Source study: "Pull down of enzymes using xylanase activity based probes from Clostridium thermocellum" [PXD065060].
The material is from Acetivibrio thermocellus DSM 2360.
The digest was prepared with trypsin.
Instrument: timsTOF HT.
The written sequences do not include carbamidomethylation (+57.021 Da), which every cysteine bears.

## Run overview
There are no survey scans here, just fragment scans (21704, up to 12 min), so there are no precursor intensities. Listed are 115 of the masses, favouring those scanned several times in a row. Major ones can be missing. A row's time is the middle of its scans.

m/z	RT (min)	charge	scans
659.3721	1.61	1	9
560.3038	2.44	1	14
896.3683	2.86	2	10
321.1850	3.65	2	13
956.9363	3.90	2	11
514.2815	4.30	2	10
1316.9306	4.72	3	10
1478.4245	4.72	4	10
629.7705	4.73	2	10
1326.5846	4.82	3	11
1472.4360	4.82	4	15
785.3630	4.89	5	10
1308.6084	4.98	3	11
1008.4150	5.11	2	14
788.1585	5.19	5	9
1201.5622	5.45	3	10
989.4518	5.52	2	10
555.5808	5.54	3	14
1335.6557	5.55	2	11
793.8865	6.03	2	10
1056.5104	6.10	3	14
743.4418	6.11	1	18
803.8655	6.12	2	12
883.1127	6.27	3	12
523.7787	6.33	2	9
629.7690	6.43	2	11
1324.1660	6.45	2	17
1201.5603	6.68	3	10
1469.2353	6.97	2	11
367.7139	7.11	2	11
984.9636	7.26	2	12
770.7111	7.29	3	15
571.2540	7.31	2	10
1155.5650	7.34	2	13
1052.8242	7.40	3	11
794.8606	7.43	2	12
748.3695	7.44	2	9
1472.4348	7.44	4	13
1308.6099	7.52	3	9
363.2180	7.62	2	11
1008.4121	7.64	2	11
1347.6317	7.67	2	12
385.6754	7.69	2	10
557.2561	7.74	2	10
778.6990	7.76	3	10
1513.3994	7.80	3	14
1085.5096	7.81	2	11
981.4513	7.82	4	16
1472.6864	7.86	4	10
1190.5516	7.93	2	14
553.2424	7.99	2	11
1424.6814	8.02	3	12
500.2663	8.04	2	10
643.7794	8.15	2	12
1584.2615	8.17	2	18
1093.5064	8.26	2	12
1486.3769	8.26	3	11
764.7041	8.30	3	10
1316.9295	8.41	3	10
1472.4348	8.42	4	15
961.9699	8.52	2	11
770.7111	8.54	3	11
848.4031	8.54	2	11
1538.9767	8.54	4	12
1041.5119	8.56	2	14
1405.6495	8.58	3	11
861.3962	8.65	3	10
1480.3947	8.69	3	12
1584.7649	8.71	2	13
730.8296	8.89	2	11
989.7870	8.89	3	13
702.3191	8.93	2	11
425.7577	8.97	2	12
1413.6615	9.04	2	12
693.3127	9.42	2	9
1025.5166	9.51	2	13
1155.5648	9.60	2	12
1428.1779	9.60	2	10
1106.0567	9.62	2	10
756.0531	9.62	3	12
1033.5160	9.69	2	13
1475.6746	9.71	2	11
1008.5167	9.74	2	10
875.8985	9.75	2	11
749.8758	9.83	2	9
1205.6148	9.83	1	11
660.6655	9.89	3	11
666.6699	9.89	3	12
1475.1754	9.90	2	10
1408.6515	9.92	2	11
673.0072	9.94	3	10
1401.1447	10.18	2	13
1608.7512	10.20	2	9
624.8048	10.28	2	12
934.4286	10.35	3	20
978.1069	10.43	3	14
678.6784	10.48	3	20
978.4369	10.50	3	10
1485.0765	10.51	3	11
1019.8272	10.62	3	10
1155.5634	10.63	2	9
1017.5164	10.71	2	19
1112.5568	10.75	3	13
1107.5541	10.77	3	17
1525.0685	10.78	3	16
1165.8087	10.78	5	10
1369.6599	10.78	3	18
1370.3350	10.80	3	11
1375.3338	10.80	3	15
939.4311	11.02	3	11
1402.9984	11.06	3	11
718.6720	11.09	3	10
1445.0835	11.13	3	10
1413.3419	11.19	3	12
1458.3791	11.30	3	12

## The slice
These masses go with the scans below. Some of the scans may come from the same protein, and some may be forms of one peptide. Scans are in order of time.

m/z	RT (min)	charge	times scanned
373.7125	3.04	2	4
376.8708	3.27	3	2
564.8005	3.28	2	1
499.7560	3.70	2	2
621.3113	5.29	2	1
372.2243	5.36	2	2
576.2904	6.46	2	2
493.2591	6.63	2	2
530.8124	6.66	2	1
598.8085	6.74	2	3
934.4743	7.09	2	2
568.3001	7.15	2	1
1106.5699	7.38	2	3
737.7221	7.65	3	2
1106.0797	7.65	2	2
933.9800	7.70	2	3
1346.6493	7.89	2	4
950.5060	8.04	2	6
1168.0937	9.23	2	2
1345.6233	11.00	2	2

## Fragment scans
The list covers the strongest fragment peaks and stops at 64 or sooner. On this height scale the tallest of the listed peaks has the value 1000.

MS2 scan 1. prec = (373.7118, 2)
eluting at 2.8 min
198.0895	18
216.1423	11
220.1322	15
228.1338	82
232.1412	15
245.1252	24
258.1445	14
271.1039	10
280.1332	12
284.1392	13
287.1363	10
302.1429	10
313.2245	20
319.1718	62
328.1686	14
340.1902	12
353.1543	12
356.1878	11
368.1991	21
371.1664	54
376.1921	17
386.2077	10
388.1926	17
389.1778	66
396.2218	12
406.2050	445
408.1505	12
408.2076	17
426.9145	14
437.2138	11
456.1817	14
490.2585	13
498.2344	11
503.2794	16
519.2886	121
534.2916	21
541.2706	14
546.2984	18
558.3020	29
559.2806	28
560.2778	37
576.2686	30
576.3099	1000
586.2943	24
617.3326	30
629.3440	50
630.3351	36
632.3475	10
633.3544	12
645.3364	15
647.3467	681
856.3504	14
Annotation:
319.1718: y3
406.2050: y4
519.2886: y5
576.3099: y6
647.3467: y7
228.1338: b3
245.1252: y2-NH3
302.1429: y3-NH3
388.1926: y4-H2O
389.1778: y4-NH3
558.3020: y6-H2O
559.2806: y6-NH3
258.1445: GIS internal
Putative peptide: VAGISGSR
ID confidence: firm
Alternative assignments: nothing close

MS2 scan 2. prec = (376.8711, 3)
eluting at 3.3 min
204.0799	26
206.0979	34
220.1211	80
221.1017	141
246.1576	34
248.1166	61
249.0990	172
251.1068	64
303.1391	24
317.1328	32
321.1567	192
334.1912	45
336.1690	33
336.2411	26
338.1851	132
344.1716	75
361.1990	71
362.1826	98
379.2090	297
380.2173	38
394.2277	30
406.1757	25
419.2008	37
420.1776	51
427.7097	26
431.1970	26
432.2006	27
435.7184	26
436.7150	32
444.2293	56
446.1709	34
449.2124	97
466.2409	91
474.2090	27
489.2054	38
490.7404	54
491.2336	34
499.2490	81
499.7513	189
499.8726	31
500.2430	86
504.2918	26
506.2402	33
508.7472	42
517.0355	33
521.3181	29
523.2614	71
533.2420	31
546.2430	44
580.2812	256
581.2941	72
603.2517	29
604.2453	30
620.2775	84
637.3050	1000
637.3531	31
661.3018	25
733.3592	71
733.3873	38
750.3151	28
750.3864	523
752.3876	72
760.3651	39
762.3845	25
Annotation:
338.1851: y2
466.2409: y3
523.2614: y4
580.2812: y5
637.3050: y6
750.3864: y7
444.2293: y8^2
379.2090: b3
321.1567: y2-NH3
449.2124: y3-NH3
506.2402: y4-NH3
620.2775: y6-NH3
733.3592: y7-NH3
435.7184: y8-NH3^2
499.7513: y9-NH3^2
361.1990: b3-H2O
362.1826: b3-NH3
Putative peptide: IQHIGGGQYR
ID confidence: firm
Alternative assignments: nothing close

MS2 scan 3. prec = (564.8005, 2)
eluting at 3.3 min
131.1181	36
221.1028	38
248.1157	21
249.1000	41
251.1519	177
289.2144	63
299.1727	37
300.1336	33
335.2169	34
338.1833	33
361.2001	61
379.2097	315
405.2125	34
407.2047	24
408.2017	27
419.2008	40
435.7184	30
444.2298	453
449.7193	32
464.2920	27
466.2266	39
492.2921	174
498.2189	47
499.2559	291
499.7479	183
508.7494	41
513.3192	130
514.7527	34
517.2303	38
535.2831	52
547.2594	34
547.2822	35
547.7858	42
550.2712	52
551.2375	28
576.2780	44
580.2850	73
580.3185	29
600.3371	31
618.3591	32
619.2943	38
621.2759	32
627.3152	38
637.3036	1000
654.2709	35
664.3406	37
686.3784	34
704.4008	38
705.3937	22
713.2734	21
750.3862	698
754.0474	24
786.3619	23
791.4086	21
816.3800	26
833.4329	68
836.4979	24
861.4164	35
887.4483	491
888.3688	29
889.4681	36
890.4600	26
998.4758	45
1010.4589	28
The same neutral mass as scan 2, in a different charge state and at about the same time. The peaks in common include scan 2's b3, y2, y5, y6, y7 and y8^2.
Annotation:
338.1833: y2
580.2850: y5
637.3036: y6
750.3862: y7
887.4483: y8
444.2298: y8^2
379.2097: b3
492.2921: b4
791.4086: b8
435.7184: y8-NH3^2
998.4758: y9-NH3
499.7479: y9-NH3^2
361.2001: b3-H2O
251.1519: HI internal
Putative peptide: IQHIGGGQYR
ID confidence: firm
Alternative assignments: nothing close

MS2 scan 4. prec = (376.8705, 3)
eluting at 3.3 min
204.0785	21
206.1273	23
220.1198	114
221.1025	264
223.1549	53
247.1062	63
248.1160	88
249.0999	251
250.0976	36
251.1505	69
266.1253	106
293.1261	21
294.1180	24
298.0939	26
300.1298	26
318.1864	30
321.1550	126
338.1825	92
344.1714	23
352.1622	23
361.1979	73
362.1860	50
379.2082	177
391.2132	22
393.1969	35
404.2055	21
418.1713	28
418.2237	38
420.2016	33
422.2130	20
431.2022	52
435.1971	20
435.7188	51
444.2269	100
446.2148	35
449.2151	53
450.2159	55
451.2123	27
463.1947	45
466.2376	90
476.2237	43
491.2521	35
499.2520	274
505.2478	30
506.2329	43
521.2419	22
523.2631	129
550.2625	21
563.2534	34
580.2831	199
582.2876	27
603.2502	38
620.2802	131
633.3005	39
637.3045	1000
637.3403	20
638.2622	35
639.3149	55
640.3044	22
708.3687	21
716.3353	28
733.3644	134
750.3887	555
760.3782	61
The same precursor as scan 2 and at about the same time. Recurring here: scan 2's b3, y2, y3, y4, y5, y6, y7 and y8^2.
Annotation:
338.1825: y2
466.2376: y3
523.2631: y4
580.2831: y5
637.3045: y6
750.3887: y7
444.2269: y8^2
379.2082: b3
321.1550: y2-NH3
449.2151: y3-NH3
505.2478: y4-H2O
506.2329: y4-NH3
563.2534: y5-NH3
620.2802: y6-NH3
733.3644: y7-NH3
435.7188: y8-NH3^2
361.1979: b3-H2O
362.1860: b3-NH3
223.1549: HI-CO internal
251.1505: HI internal
266.1253: QH internal
300.1298: GGGQ internal
Putative peptide: IQHIGGGQYR
ID confidence: firm
Alternative assignments: nothing close

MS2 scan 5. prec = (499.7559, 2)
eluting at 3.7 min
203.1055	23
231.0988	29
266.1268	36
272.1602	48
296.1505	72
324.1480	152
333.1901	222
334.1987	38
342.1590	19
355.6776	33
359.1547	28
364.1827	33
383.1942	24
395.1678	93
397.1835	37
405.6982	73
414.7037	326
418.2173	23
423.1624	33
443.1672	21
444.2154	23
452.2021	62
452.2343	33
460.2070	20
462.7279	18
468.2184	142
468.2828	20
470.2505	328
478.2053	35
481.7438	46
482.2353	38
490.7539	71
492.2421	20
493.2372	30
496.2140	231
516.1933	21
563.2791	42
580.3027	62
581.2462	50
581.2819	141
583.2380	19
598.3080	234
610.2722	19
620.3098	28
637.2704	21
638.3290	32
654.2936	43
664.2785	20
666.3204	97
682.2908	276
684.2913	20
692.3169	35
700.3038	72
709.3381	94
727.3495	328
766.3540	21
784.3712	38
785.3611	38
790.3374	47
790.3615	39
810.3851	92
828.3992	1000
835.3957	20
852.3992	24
Annotation:
333.1901: y2
470.2505: y3
598.3080: y4
727.3495: y5
364.1827: y5^2
828.3992: y6
414.7037: y6^2
272.1602: b3
666.3204: b6
852.3992: b7
580.3027: y4-H2O
581.2819: y4-NH3
709.3381: y5-H2O
810.3851: y6-H2O
405.6982: y6-H2O^2
462.7279: y7-NH3^2
383.1942: b4-H2O
638.3290: a6
490.7539: precursor-H2O^2
231.0988: TE internal
266.1268: QH internal
296.1505: HW-CO internal
324.1480: HW internal
359.1547: TEQ internal
395.1678: EQH internal
452.2021: QHW internal
496.2140: TEQH internal
581.2462: EQHW internal
Putative peptide: GITEQHWK
ID confidence: firm
Alternative assignments: nothing close

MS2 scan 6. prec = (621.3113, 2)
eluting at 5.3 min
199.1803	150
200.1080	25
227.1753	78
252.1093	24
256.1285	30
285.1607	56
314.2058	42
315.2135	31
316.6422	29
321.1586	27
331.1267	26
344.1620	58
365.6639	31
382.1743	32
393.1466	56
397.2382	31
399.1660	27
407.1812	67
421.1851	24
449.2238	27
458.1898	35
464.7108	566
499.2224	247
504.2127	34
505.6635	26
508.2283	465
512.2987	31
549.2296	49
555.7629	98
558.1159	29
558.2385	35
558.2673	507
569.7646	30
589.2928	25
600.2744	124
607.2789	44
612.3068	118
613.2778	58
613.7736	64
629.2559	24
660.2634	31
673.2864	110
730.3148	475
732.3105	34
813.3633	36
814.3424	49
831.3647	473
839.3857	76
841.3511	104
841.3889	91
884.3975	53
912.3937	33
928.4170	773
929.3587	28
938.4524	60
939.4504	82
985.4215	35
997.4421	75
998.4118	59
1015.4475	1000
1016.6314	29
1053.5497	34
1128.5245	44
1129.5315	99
Annotation:
558.2673: y4
673.2864: y5
730.3148: y6
365.6639: y6^2
831.3647: y7
928.4170: y8
464.7108: y8^2
1015.4475: y9
508.2283: y9^2
1128.5245: y10
227.1753: b2
314.2058: b3
321.1586: y2-NH3
814.3424: y7-NH3
407.1812: y7-H2O^2
997.4421: y9-H2O
998.4118: y9-NH3
499.2224: y9-H2O^2
555.7629: y10-H2O^2
199.1803: a2
612.3068: precursor-H2O^2
256.1285: PTG internal
331.1267: TGDG internal
Putative peptide: IISPTGDGYYR
ID confidence: firm
Alternative assignments: nothing close

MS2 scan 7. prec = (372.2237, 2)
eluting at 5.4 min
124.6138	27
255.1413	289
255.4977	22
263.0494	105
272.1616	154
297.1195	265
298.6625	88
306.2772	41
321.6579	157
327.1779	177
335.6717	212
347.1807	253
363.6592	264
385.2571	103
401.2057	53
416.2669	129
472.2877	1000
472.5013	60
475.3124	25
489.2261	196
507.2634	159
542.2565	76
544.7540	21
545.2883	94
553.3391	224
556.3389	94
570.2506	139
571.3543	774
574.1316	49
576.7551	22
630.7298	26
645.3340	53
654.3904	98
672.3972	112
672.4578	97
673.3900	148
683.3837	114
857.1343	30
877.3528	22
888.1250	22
Annotation:
385.2571: y3
472.2877: y4
571.3543: y5
672.3972: y6
272.1616: b3
255.1413: y2-NH3
553.3391: y5-H2O
654.3904: y6-H2O
Putative peptide: ATVSLPR
ID confidence: good
Alternative assignments: nothing close

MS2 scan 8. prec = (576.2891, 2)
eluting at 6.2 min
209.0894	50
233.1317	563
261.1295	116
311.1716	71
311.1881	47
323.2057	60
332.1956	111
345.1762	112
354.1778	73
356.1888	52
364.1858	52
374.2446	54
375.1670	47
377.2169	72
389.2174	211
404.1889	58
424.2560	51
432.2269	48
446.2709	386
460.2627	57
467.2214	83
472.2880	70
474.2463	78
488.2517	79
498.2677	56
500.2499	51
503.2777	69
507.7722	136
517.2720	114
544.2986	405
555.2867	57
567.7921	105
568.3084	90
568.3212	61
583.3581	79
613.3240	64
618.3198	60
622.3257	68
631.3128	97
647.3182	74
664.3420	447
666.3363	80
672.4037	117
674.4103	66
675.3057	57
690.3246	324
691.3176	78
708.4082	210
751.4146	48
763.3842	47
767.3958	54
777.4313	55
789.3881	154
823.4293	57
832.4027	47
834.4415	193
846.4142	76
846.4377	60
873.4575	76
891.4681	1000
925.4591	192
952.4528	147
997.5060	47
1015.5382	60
Annotation:
332.1956: y3
389.2174: y4
517.2720: y5
664.3420: y6
777.4313: y7
834.4415: y8
891.4681: y9
261.1295: b2
375.1670: b4
488.2517: b5
763.3842: b7
500.2499: y5-NH3
647.3182: y6-NH3
311.1716: b4-CH4SO
424.2560: b5-CH4SO
233.1317: a2
460.2627: a5
544.2986: precursor-CH4SO^2
567.7921: precursor-NH3^2
Putative peptide: M[Oxidation]IGGIFQGANK
ID confidence: good
Alternative assignments: nothing close

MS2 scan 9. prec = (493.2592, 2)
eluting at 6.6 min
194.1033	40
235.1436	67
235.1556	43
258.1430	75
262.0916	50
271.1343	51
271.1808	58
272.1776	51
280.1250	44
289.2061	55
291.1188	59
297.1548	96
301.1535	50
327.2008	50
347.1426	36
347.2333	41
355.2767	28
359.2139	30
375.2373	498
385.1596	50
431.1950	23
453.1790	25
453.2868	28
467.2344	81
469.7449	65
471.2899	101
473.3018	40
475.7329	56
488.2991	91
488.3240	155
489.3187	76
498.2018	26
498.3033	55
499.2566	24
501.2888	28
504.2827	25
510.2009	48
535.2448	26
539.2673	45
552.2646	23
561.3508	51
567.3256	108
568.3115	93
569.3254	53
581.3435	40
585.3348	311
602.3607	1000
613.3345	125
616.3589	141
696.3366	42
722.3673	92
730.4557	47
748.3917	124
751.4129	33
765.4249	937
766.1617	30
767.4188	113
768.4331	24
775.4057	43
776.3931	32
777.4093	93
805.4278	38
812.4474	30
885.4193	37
Annotation:
375.2373: y3
488.3240: y4
602.3607: y5
765.4249: y6
498.2018: b4
271.1808: y2-NH3
471.2899: y4-NH3
585.3348: y5-NH3
748.3917: y6-NH3
Putative peptide: GYYNLSLR
ID confidence: firm
Alternative assignments: nothing close

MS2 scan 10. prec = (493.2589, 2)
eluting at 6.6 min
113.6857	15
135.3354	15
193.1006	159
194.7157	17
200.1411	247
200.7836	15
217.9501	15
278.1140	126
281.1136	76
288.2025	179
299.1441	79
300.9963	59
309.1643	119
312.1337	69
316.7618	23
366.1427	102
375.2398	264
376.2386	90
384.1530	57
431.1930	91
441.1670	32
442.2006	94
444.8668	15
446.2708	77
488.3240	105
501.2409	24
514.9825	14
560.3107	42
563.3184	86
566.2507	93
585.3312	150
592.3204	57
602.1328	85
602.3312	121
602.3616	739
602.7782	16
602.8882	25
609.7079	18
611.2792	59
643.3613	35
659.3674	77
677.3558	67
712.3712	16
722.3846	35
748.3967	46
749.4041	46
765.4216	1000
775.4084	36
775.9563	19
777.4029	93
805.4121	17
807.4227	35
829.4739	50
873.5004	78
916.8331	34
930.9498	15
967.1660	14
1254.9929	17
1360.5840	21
Same precursor as scan 9 and at about the same time. The peaks in common include scan 9's y3, y4, y5 and y6.
Annotation:
288.2025: y2
375.2398: y3
488.3240: y4
602.3616: y5
765.4216: y6
384.1530: b3
611.2792: b5
585.3312: y5-NH3
748.3967: y6-NH3
366.1427: b3-H2O
193.1006: a2
278.1140: YN internal
Putative peptide: GYYNLSLR
ID confidence: firm
Alternative assignments: nothing close

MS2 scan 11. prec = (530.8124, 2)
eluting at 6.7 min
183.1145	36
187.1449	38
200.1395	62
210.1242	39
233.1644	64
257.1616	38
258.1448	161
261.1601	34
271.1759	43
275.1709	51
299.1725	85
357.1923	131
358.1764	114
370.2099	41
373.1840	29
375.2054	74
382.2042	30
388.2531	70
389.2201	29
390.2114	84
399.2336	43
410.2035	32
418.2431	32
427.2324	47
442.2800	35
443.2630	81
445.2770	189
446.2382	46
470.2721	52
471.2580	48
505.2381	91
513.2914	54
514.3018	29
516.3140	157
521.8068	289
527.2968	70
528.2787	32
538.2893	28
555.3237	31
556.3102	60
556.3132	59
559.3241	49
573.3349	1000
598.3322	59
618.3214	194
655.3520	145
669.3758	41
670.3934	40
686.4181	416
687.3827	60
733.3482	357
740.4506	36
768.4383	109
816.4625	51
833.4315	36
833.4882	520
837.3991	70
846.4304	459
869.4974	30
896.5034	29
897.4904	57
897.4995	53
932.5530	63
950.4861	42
Annotation:
275.1709: y2
388.2531: y3
445.2770: y4
516.3140: y5
573.3349: y6
686.4181: y7
833.4882: y8
932.5530: y9
375.2054: b3
257.1616: y2-H2O
258.1448: y2-NH3
556.3102: y6-NH3
816.4625: y8-NH3
210.1242: b2-H2O
357.1923: b3-H2O
358.1764: b3-NH3
470.2721: b4-H2O
471.2580: b4-NH3
527.2968: b5-H2O
528.2787: b5-NH3
598.3322: b6-H2O
655.3520: b7-H2O
768.4383: b8-H2O
896.5034: b9-H2O
897.4904: b9-NH3
200.1395: a2
521.8068: precursor-H2O^2
233.1644: FL-CO internal
261.1601: FL internal
299.1725: GLQ internal
370.2099: AGLQ internal
389.2201: FLGA internal
Putative peptide: QVFLGAGLQK
ID confidence: firm
Alternative assignments: nothing close
Another precursor seems to contribute: TLLDIDNTR [z=2] - y3 390.2114, y4 505.2381, y5 618.3214, y6 733.3482, y7 846.4304

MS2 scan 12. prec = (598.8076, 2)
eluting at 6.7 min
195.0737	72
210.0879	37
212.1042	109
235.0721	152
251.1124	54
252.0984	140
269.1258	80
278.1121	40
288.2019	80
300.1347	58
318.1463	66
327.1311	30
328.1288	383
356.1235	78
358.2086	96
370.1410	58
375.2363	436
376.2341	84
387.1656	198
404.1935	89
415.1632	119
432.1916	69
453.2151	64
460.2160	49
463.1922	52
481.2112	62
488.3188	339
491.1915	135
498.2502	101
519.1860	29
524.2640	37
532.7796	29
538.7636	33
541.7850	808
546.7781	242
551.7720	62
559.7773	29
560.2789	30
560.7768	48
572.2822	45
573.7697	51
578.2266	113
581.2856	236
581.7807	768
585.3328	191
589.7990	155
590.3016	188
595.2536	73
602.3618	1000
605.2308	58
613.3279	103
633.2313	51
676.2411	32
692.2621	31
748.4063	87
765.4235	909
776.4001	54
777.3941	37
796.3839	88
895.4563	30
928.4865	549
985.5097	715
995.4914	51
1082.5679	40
Compared with scan 9, the neutral mass is about 211.10 Da heavier. The peaks in common include scan 9's y3, y4, y5 and y6.
Annotation:
288.2019: y2
375.2363: y3
488.3188: y4
602.3618: y5
765.4235: y6
928.4865: y7
985.5097: y8
1082.5679: y9
541.7850: y9^2
212.1042: b2
269.1258: b3
432.1916: b4
595.2536: b5
358.2086: y3-NH3
585.3328: y5-NH3
748.4063: y6-NH3
532.7796: y9-H2O^2
195.0737: b2-NH3
251.1124: b3-H2O
252.0984: b3-NH3
415.1632: b4-NH3
578.2266: b5-NH3
692.2621: b6-NH3
404.1935: a4
589.7990: precursor-H2O^2
590.3016: precursor-NH3^2
278.1121: YN internal
318.1463: PGY internal
327.1311: YY internal
481.2112: PGYY internal
Putative peptide: NPGYYNLSLR
ID confidence: firm
Alternative assignments: nothing close

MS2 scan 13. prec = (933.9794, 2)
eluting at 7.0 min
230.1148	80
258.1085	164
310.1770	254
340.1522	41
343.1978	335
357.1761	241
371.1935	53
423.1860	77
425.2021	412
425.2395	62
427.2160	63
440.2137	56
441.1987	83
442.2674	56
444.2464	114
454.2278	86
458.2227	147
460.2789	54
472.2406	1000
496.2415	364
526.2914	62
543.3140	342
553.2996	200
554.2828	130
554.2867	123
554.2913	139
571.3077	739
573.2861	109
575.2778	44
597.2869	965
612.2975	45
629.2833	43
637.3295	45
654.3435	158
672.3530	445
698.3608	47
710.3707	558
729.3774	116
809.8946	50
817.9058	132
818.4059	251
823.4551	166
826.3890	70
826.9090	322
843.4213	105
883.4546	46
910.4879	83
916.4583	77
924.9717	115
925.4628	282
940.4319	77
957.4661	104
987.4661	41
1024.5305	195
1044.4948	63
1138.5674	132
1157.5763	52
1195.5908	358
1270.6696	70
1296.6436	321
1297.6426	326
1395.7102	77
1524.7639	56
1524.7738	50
Annotation:
310.1770: y2
425.2021: y3
496.2415: y4
597.2869: y5
710.3707: y6
823.4551: y7
910.4879: y8
1024.5305: y9
1138.5674: y10
1195.5908: y11
1296.6436: y12
1395.7102: y13
698.3608: y13^2
1524.7639: y14
826.9090: y15^2
883.4546: y16^2
343.1978: b3
472.2406: b4
571.3077: b5
672.3530: b6
729.3774: b7
843.4213: b8
957.4661: b9
1044.4948: b10
1157.5763: b11
1270.6696: b12
817.9058: y15-H2O^2
454.2278: b4-H2O
553.2996: b5-H2O
554.2828: b5-NH3
654.3435: b6-H2O
826.3890: b8-NH3
940.4319: b9-NH3
444.2464: a4
543.3140: a5
924.9717: precursor-H2O^2
925.4628: precursor-NH3^2
230.1148: QE-CO internal
258.1085: QE internal
357.1761: QEV internal
371.1935: LQE internal
458.2227: QEVT internal
818.4059: y15-H2O^2 M+1
1297.6426: y12 M+1
Putative peptide: TLQEVTGNNSIITADYK
ID confidence: firm
Alternative assignments: nothing close

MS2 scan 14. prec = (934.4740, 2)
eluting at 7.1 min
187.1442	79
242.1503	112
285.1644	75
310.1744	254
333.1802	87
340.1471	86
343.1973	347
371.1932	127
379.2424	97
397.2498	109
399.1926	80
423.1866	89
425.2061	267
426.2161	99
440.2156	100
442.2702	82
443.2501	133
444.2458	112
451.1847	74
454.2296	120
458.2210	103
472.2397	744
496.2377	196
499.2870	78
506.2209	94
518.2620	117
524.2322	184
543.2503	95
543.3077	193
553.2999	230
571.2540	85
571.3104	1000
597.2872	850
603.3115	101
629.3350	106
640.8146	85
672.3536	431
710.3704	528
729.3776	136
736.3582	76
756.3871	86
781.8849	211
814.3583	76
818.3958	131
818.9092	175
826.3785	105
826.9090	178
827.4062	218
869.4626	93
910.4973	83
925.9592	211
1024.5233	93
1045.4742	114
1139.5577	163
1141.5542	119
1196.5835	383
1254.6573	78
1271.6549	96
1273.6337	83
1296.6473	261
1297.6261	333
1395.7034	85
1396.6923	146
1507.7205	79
Relative to scan 13, the neutral mass is about 0.99 Da heavier. Recurring here: that scan's b7, y2, y3, y4, y5, y6, y8 and y9. Shifted by that mass: that scan's b10 to 1045.4742, b12 to 1271.6549, y10 to 1139.5577, y11 to 1196.5835, y12 to 1297.6261.
Annotation:
310.1744: y2
425.2061: y3
496.2377: y4
597.2872: y5
710.3704: y6
910.4973: y8
1024.5233: y9
1139.5577: y10
1196.5835: y11
1297.6261: y12
1396.6923: y13
827.4062: y15^2
343.1973: b3
472.2397: b4
571.3104: b5
672.3536: b6
729.3776: b7
1045.4742: b10
1271.6549: b12
640.8146: y12-NH3^2
1507.7205: y14-H2O
818.3958: y15-H2O^2
454.2296: b4-H2O
553.2999: b5-H2O
826.3785: b8-H2O
1141.5542: b11-NH3
187.1442: a2
444.2458: a4
925.9592: precursor-NH3^2
242.1503: LQ internal
371.1932: LQE internal
451.1847: TADY internal
458.2210: QEVT internal
Putative peptide: TLQEVTGN[Deamidated]NSIITADYK
ID confidence: good
Alternative assignments: TLQEVTGNN[Deamidated]SIITADYK [speculative]
Same sequence; the site is what is uncertain.

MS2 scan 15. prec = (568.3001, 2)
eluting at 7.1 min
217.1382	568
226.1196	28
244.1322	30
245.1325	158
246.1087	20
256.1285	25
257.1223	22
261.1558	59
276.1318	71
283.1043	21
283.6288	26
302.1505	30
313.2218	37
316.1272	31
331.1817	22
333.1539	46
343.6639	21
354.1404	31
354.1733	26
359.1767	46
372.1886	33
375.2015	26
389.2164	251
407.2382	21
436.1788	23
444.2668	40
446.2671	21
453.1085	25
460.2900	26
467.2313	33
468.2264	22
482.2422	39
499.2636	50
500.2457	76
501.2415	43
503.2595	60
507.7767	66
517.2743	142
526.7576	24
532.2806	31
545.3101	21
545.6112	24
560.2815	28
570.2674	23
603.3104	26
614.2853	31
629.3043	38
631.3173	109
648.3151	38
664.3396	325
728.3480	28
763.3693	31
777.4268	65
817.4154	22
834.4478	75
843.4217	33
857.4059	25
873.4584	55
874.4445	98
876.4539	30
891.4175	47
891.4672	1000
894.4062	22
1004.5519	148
Compared with scan 8, the neutral mass is about 15.98 Da lighter. Shared peaks include scan 8's y4, y5, y6, y7, y8 and y9.
Annotation:
261.1558: y2
389.2164: y4
517.2743: y5
664.3396: y6
777.4268: y7
834.4478: y8
891.4672: y9
1004.5519: y10
245.1325: b2
302.1505: b3
359.1767: b4
244.1322: y2-NH3
372.1886: y4-NH3
500.2457: y5-NH3
817.4154: y8-NH3
874.4445: y9-NH3
217.1382: a2
331.1817: a4
257.1223: QGA internal
333.1539: FQG internal
375.2015: GGIF internal
Putative peptide: MIGGIFQGANK
ID confidence: firm
Alternative assignments: nothing close

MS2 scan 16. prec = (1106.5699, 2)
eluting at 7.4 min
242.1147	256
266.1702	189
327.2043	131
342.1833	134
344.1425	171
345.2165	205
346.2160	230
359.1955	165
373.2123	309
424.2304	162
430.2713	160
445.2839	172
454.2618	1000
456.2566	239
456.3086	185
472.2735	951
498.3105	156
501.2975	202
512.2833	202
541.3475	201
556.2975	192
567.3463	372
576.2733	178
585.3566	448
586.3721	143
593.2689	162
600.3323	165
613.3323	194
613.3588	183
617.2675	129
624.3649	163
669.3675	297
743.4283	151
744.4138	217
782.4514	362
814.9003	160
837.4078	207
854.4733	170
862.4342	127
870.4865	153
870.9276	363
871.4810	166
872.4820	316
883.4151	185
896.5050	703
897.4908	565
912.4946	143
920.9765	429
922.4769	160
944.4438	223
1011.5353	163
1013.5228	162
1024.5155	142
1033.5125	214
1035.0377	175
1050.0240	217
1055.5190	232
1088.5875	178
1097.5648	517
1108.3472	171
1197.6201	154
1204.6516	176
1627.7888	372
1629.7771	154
Annotation:
498.3105: y4
669.3675: y6
782.4514: y7
897.4908: y8
1011.5353: y9
1197.6201: y10
1627.7888: y15
870.9276: y16^2
1050.0240: y20^2
373.2123: b4
472.2735: b5
585.3566: b6
743.4283: b8
871.4810: b9
1033.5125: b20^2
862.4342: y16-NH3^2
454.2618: b5-H2O
567.3463: b6-H2O
624.3649: b7-H2O
854.4733: b9-NH3
1024.5155: b20-H2O^2
1097.5648: precursor-H2O^2
Putative peptide: LTGTVIGTQGSWNN[Deamidated]IGNTIHK
ID confidence: tentative
Alternative assignments: LTGTVIGTQGSWN[Deamidated]NIGNTIHK [tentative]
Same sequence; the site is what is uncertain.

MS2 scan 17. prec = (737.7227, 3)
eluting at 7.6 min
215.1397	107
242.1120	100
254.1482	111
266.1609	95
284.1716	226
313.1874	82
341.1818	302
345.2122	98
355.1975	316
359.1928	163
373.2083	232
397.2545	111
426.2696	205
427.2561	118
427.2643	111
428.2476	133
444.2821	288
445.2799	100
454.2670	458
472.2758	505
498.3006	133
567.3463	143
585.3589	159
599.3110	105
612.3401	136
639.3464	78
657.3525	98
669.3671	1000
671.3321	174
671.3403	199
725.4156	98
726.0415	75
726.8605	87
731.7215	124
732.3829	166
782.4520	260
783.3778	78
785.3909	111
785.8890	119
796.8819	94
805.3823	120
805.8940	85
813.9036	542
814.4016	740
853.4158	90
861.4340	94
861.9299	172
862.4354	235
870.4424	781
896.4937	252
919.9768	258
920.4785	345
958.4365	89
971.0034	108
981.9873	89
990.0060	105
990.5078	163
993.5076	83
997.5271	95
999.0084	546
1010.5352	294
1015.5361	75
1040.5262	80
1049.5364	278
Annotation:
284.1716: y2
397.2545: y3
498.3006: y4
612.3401: y5
669.3671: y6
782.4520: y7
896.4937: y8
1010.5352: y9
785.3909: y14^2
813.9036: y15^2
870.4424: y16^2
919.9768: y17^2
999.0084: y19^2
1049.5364: y20^2
215.1397: b2
373.2083: b4
472.2758: b5
585.3589: b6
1015.5361: b11
266.1609: y2-H2O
993.5076: y9-NH3
805.3823: y15-NH3^2
861.4340: y16-H2O^2
861.9299: y16-NH3^2
990.0060: y19-H2O^2
990.5078: y19-NH3^2
1040.5262: y20-H2O^2
254.1482: b3-H2O
355.1975: b4-H2O
454.2670: b5-H2O
567.3463: b6-H2O
725.4156: b8-H2O
997.5271: b11-H2O
345.2122: a4
444.2821: a5
731.7215: precursor-H2O^3
359.1928: TGTV internal
785.8890: y14^2 M+1
814.4016: y15^2 M+1
862.4354: y16-NH3^2 M+1
920.4785: y17^2 M+1
Putative peptide: LTGTVIGTQGSWNNIGNTIHK
ID confidence: firm
Alternative assignments: nothing close

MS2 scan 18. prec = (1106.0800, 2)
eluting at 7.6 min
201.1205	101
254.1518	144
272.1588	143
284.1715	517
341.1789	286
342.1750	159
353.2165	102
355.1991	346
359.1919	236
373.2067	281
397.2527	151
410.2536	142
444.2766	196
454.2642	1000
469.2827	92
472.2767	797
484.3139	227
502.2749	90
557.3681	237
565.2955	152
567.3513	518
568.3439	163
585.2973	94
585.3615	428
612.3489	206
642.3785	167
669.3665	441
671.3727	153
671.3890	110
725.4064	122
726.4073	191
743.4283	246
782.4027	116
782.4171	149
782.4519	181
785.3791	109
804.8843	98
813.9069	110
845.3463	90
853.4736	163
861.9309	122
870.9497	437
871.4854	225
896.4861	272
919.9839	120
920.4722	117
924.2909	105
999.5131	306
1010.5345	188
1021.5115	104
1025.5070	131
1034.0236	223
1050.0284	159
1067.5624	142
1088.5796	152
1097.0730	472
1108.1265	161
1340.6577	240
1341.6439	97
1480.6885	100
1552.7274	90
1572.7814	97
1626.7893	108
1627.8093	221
Same neutral mass as scan 17, at another charge and at about the same time. Recurring here: scan 17's y5, y6, y7, y8, y9, y14^2, y15^2 and y17^2.
Annotation:
284.1715: y2
397.2527: y3
612.3489: y5
669.3665: y6
782.4519: y7
896.4861: y8
1010.5345: y9
1340.6577: y12
785.3791: y14^2
1626.7893: y15
813.9069: y15^2
919.9839: y17^2
272.1588: b3
373.2067: b4
472.2767: b5
585.3615: b6
642.3785: b7
743.4283: b8
871.4854: b9
1552.7274: y14-NH3
804.8843: y15-H2O^2
861.9309: y16-NH3^2
254.1518: b3-H2O
355.1991: b4-H2O
454.2642: b5-H2O
567.3513: b6-H2O
725.4064: b8-H2O
853.4736: b9-H2O
444.2766: a5
557.3681: a6
1097.0730: precursor-H2O^2
342.1750: NNI internal
359.1919: TGTV internal
Putative peptide: LTGTVIGTQGSWNNIGNTIHK
ID confidence: firm
Alternative assignments: nothing close

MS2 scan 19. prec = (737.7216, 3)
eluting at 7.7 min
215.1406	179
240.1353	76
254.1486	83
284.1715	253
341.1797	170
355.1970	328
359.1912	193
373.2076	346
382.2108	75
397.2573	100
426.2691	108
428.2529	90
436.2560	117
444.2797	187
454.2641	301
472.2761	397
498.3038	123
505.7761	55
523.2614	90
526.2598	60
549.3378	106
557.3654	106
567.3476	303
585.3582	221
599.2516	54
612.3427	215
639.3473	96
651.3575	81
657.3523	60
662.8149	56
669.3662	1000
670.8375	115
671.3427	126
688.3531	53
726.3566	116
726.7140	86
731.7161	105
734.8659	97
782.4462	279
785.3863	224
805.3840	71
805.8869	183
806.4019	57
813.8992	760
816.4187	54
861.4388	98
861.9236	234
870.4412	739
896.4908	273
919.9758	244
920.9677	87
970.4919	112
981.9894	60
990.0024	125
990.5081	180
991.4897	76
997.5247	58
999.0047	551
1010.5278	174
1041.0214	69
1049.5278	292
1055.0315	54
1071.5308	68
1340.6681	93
The same neutral mass as scan 18, in a different charge state and at about the same time. Recurring here: that scan's y6, y7, y8, y9, y12, y14^2, y15^2 and y17^2.
Annotation:
284.1715: y2
397.2573: y3
498.3038: y4
612.3427: y5
669.3662: y6
782.4462: y7
896.4908: y8
1010.5278: y9
505.7761: y9^2
1340.6681: y12
670.8375: y12^2
734.8659: y13^2
785.3863: y14^2
813.8992: y15^2
870.4412: y16^2
919.9758: y17^2
970.4919: y18^2
999.0047: y19^2
1049.5278: y20^2
215.1406: b2
373.2076: b4
472.2761: b5
585.3582: b6
651.3575: y6-H2O
726.3566: y13-NH3^2
805.3840: y15-NH3^2
861.4388: y16-H2O^2
861.9236: y16-NH3^2
990.0024: y19-H2O^2
990.5081: y19-NH3^2
1041.0214: y20-NH3^2
254.1486: b3-H2O
355.1970: b4-H2O
454.2641: b5-H2O
567.3476: b6-H2O
997.5247: b11-H2O
444.2797: a5
557.3654: a6
731.7161: precursor-H2O^3
359.1912: TGTV internal
671.3427: y12^2 M+1
Putative peptide: LTGTVIGTQGSWNNIGNTIHK
ID confidence: firm
Alternative assignments: nothing close

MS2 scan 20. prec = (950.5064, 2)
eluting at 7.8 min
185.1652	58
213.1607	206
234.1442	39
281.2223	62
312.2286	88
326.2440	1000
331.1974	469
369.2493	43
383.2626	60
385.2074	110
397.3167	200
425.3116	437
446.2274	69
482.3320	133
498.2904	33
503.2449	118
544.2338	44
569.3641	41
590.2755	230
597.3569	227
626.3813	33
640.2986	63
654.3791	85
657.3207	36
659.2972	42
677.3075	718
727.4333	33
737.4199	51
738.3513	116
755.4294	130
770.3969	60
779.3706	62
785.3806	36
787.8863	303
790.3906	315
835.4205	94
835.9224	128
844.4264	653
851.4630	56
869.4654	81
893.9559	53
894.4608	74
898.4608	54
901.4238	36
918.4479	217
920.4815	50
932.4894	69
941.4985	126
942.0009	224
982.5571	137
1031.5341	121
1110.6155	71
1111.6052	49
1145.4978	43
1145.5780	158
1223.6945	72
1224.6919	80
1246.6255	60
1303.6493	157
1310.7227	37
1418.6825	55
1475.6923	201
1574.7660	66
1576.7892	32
Annotation:
234.1442: y2
331.1974: y3
446.2274: y4
503.2449: y5
590.2755: y6
677.3075: y7
790.3906: y8
918.4479: y9
1031.5341: y10
1145.5780: y11
1246.6255: y12
1303.6493: y13
1418.6825: y14
1475.6923: y15
738.3513: y15^2
1574.7660: y16
787.8863: y16^2
844.4264: y17^2
893.9559: y18^2
213.1607: b2
326.2440: b3
425.3116: b4
482.3320: b5
597.3569: b6
654.3791: b7
755.4294: b8
869.4654: b9
982.5571: b10
1110.6155: b11
1223.6945: b12
1310.7227: b13
659.2972: y7-H2O
901.4238: y9-NH3
779.3706: y16-NH3^2
835.4205: y17-H2O^2
835.9224: y17-NH3^2
737.4199: b8-H2O
851.4630: b9-H2O
185.1652: a2
397.3167: a4
569.3641: a6
626.3813: a7
727.4333: a8
941.4985: precursor-H2O^2
942.0009: precursor-NH3^2
312.2286: VLV internal
369.2493: VLVG internal
385.2074: LVGD internal
894.4608: y18^2 M+1
1224.6919: b12 M+1
Putative peptide: IVLVGDGTNLQISSGDPSK
ID confidence: firm
Alternative assignments: nothing close

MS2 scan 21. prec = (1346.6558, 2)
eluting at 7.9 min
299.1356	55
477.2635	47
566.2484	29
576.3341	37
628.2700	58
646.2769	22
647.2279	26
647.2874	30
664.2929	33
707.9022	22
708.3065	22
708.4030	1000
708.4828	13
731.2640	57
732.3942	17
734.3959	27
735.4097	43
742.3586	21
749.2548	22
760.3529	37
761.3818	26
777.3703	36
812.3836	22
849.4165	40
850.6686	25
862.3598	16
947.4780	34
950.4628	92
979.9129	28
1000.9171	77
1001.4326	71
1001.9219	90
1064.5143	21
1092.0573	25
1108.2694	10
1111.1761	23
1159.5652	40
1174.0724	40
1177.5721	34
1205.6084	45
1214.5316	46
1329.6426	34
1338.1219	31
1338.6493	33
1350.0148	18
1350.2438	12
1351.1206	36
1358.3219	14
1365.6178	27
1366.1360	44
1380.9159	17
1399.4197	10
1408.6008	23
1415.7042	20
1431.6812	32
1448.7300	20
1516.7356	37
Annotation:
477.2635: y5
576.3341: y6
734.3959: y8
849.4165: y9
950.4628: y10
1516.7356: y15
299.1356: b4
664.2929: b7
777.3703: b8
646.2769: b7-H2O
1159.5652: b12-NH3
1338.1219: precursor-NH3^2
Putative peptide: SGGPYTTIATNITSTNYTDTGVATGTK
ID confidence: good
Alternative assignments: nothing close

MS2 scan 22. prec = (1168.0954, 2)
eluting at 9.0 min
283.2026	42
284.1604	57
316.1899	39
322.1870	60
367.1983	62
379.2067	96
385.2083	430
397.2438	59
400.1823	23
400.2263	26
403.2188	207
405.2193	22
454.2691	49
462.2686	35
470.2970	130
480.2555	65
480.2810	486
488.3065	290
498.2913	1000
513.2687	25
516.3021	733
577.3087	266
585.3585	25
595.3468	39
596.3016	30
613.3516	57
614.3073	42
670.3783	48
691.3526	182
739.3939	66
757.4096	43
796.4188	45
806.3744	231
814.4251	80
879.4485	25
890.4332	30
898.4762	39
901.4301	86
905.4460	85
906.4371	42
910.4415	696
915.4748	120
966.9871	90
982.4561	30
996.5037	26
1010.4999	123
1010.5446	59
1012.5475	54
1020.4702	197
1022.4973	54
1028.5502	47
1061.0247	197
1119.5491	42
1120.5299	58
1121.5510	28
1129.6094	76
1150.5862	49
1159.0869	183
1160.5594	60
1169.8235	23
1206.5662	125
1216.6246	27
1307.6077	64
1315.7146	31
Annotation:
322.1870: y2
379.2067: y3
480.2555: y4
577.3087: y5
691.3526: y6
806.3744: y7
905.4460: y8
1020.4702: y9
1119.5491: y10
1206.5662: y11
1307.6077: y12
910.4415: y18^2
966.9871: y19^2
1010.4999: y20^2
1061.0247: y21^2
316.1899: b3
403.2188: b4
516.3021: b5
613.3516: b6
670.3783: b7
757.4096: b8
814.4251: b9
915.4748: b10
1028.5502: b11
1129.6094: b12
1216.6246: b13
1315.7146: b14
901.4301: y18-H2O^2
385.2083: b4-H2O
498.2913: b5-H2O
595.3468: b6-H2O
739.3939: b8-H2O
796.4188: b9-H2O
1010.5446: b11-H2O
488.3065: a5
585.3585: a6
1159.0869: precursor-H2O^2
400.1823: PGSGT internal
513.2687: PGSGTL internal
Putative peptide: TITSLPGSGTLTSVDVDNPTGFR
ID confidence: firm
Alternative assignments: nothing close

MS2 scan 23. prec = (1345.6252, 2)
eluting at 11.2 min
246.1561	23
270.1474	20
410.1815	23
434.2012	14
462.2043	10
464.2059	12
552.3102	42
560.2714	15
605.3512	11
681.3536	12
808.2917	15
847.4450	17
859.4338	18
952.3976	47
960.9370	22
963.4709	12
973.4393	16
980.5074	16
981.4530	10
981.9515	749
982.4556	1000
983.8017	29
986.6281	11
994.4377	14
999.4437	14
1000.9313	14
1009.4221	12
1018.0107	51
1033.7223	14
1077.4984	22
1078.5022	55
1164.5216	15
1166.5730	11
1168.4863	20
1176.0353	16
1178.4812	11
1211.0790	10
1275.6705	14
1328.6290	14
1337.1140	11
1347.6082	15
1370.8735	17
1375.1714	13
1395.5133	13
Annotation:
552.3102: y4
681.3536: y5
980.5074: y7
1166.5730: y9
952.3976: b10
1009.4221: b11
963.4709: y7-NH3
1077.4984: y18-H2O^2
1178.4812: b12-NH3
1337.1140: precursor-NH3^2
Putative peptide: TSDTGGGYNVGWISEGEWLEYTIR
ID confidence: good
Alternative assignments: nothing close

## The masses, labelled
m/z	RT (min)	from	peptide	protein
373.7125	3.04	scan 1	VAGISGSR	Carbohydrate binding family 6 (A3DHG6)
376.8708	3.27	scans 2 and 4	IQHIGGGQYR	Carbohydrate binding family 6 (A3DHG6)
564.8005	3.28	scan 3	IQHIGGGQYR	Carbohydrate binding family 6 (A3DHG6)
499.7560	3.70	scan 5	GITEQHWK	Carbohydrate binding family 6 (A3DHG6)
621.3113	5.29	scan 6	IISPTGDGYYR	Carbohydrate binding family 6 (A3DHG6)
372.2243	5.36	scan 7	ATVSLPR	Trypsin (P00761) of Sus scrofa, a contaminant
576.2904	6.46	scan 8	M[Oxidation]IGGIFQGANK	Carbohydrate binding family 6 (A3DHG6)
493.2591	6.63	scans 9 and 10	GYYNLSLR	Carbohydrate binding family 6 (A3DHG6)
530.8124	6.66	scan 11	QVFLGAGLQK	Carbohydrate binding family 6 (A3DHG6)
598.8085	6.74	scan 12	NPGYYNLSLR	Carbohydrate binding family 6 (A3DHG6)
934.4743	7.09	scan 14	TLQEVTGN[Deamidated]NSIITADYK (site uncertain)	Carbohydrate binding family 6 (A3DHG6)
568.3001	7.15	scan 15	MIGGIFQGANK	Carbohydrate binding family 6 (A3DHG6)
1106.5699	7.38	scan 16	LTGTVIGTQGSWNN[Deamidated]IGNTIHK (site uncertain)	Carbohydrate binding family 6 (A3DHG6)
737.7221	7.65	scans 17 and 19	LTGTVIGTQGSWNNIGNTIHK	Carbohydrate binding family 6 (A3DHG6)
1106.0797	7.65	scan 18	LTGTVIGTQGSWNNIGNTIHK	Carbohydrate binding family 6 (A3DHG6)
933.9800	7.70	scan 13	TLQEVTGNNSIITADYK	Carbohydrate binding family 6 (A3DHG6)
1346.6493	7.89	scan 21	SGGPYTTIATNITSTNYTDTGVATGTK	Carbohydrate binding family 6 (A3DHG6)
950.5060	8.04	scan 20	IVLVGDGTNLQISSGDPSK	Carbohydrate binding family 6 (A3DHG6)
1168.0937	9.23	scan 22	TITSLPGSGTLTSVDVDNPTGFR	Carbohydrate binding family 6 (A3DHG6)
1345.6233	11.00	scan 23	TSDTGGGYNVGWISEGEWLEYTIR	Carbohydrate binding family 6 (A3DHG6)

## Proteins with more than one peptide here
- Scans 1, 2, 3, 4, 5, 6, 8, 9, 10, 11, 12, 13, 14, 15, 16, 17, 18, 19, 20, 21, 22 and 23: 14 peptides of Carbohydrate binding family 6 (Cthe_2193, A3DHG6). These scans cover residues 413-436, 439-456, 487-496, 536-570, 601-630, 690-716, 743-763, 810-820 and 831-853 of its 948 residues.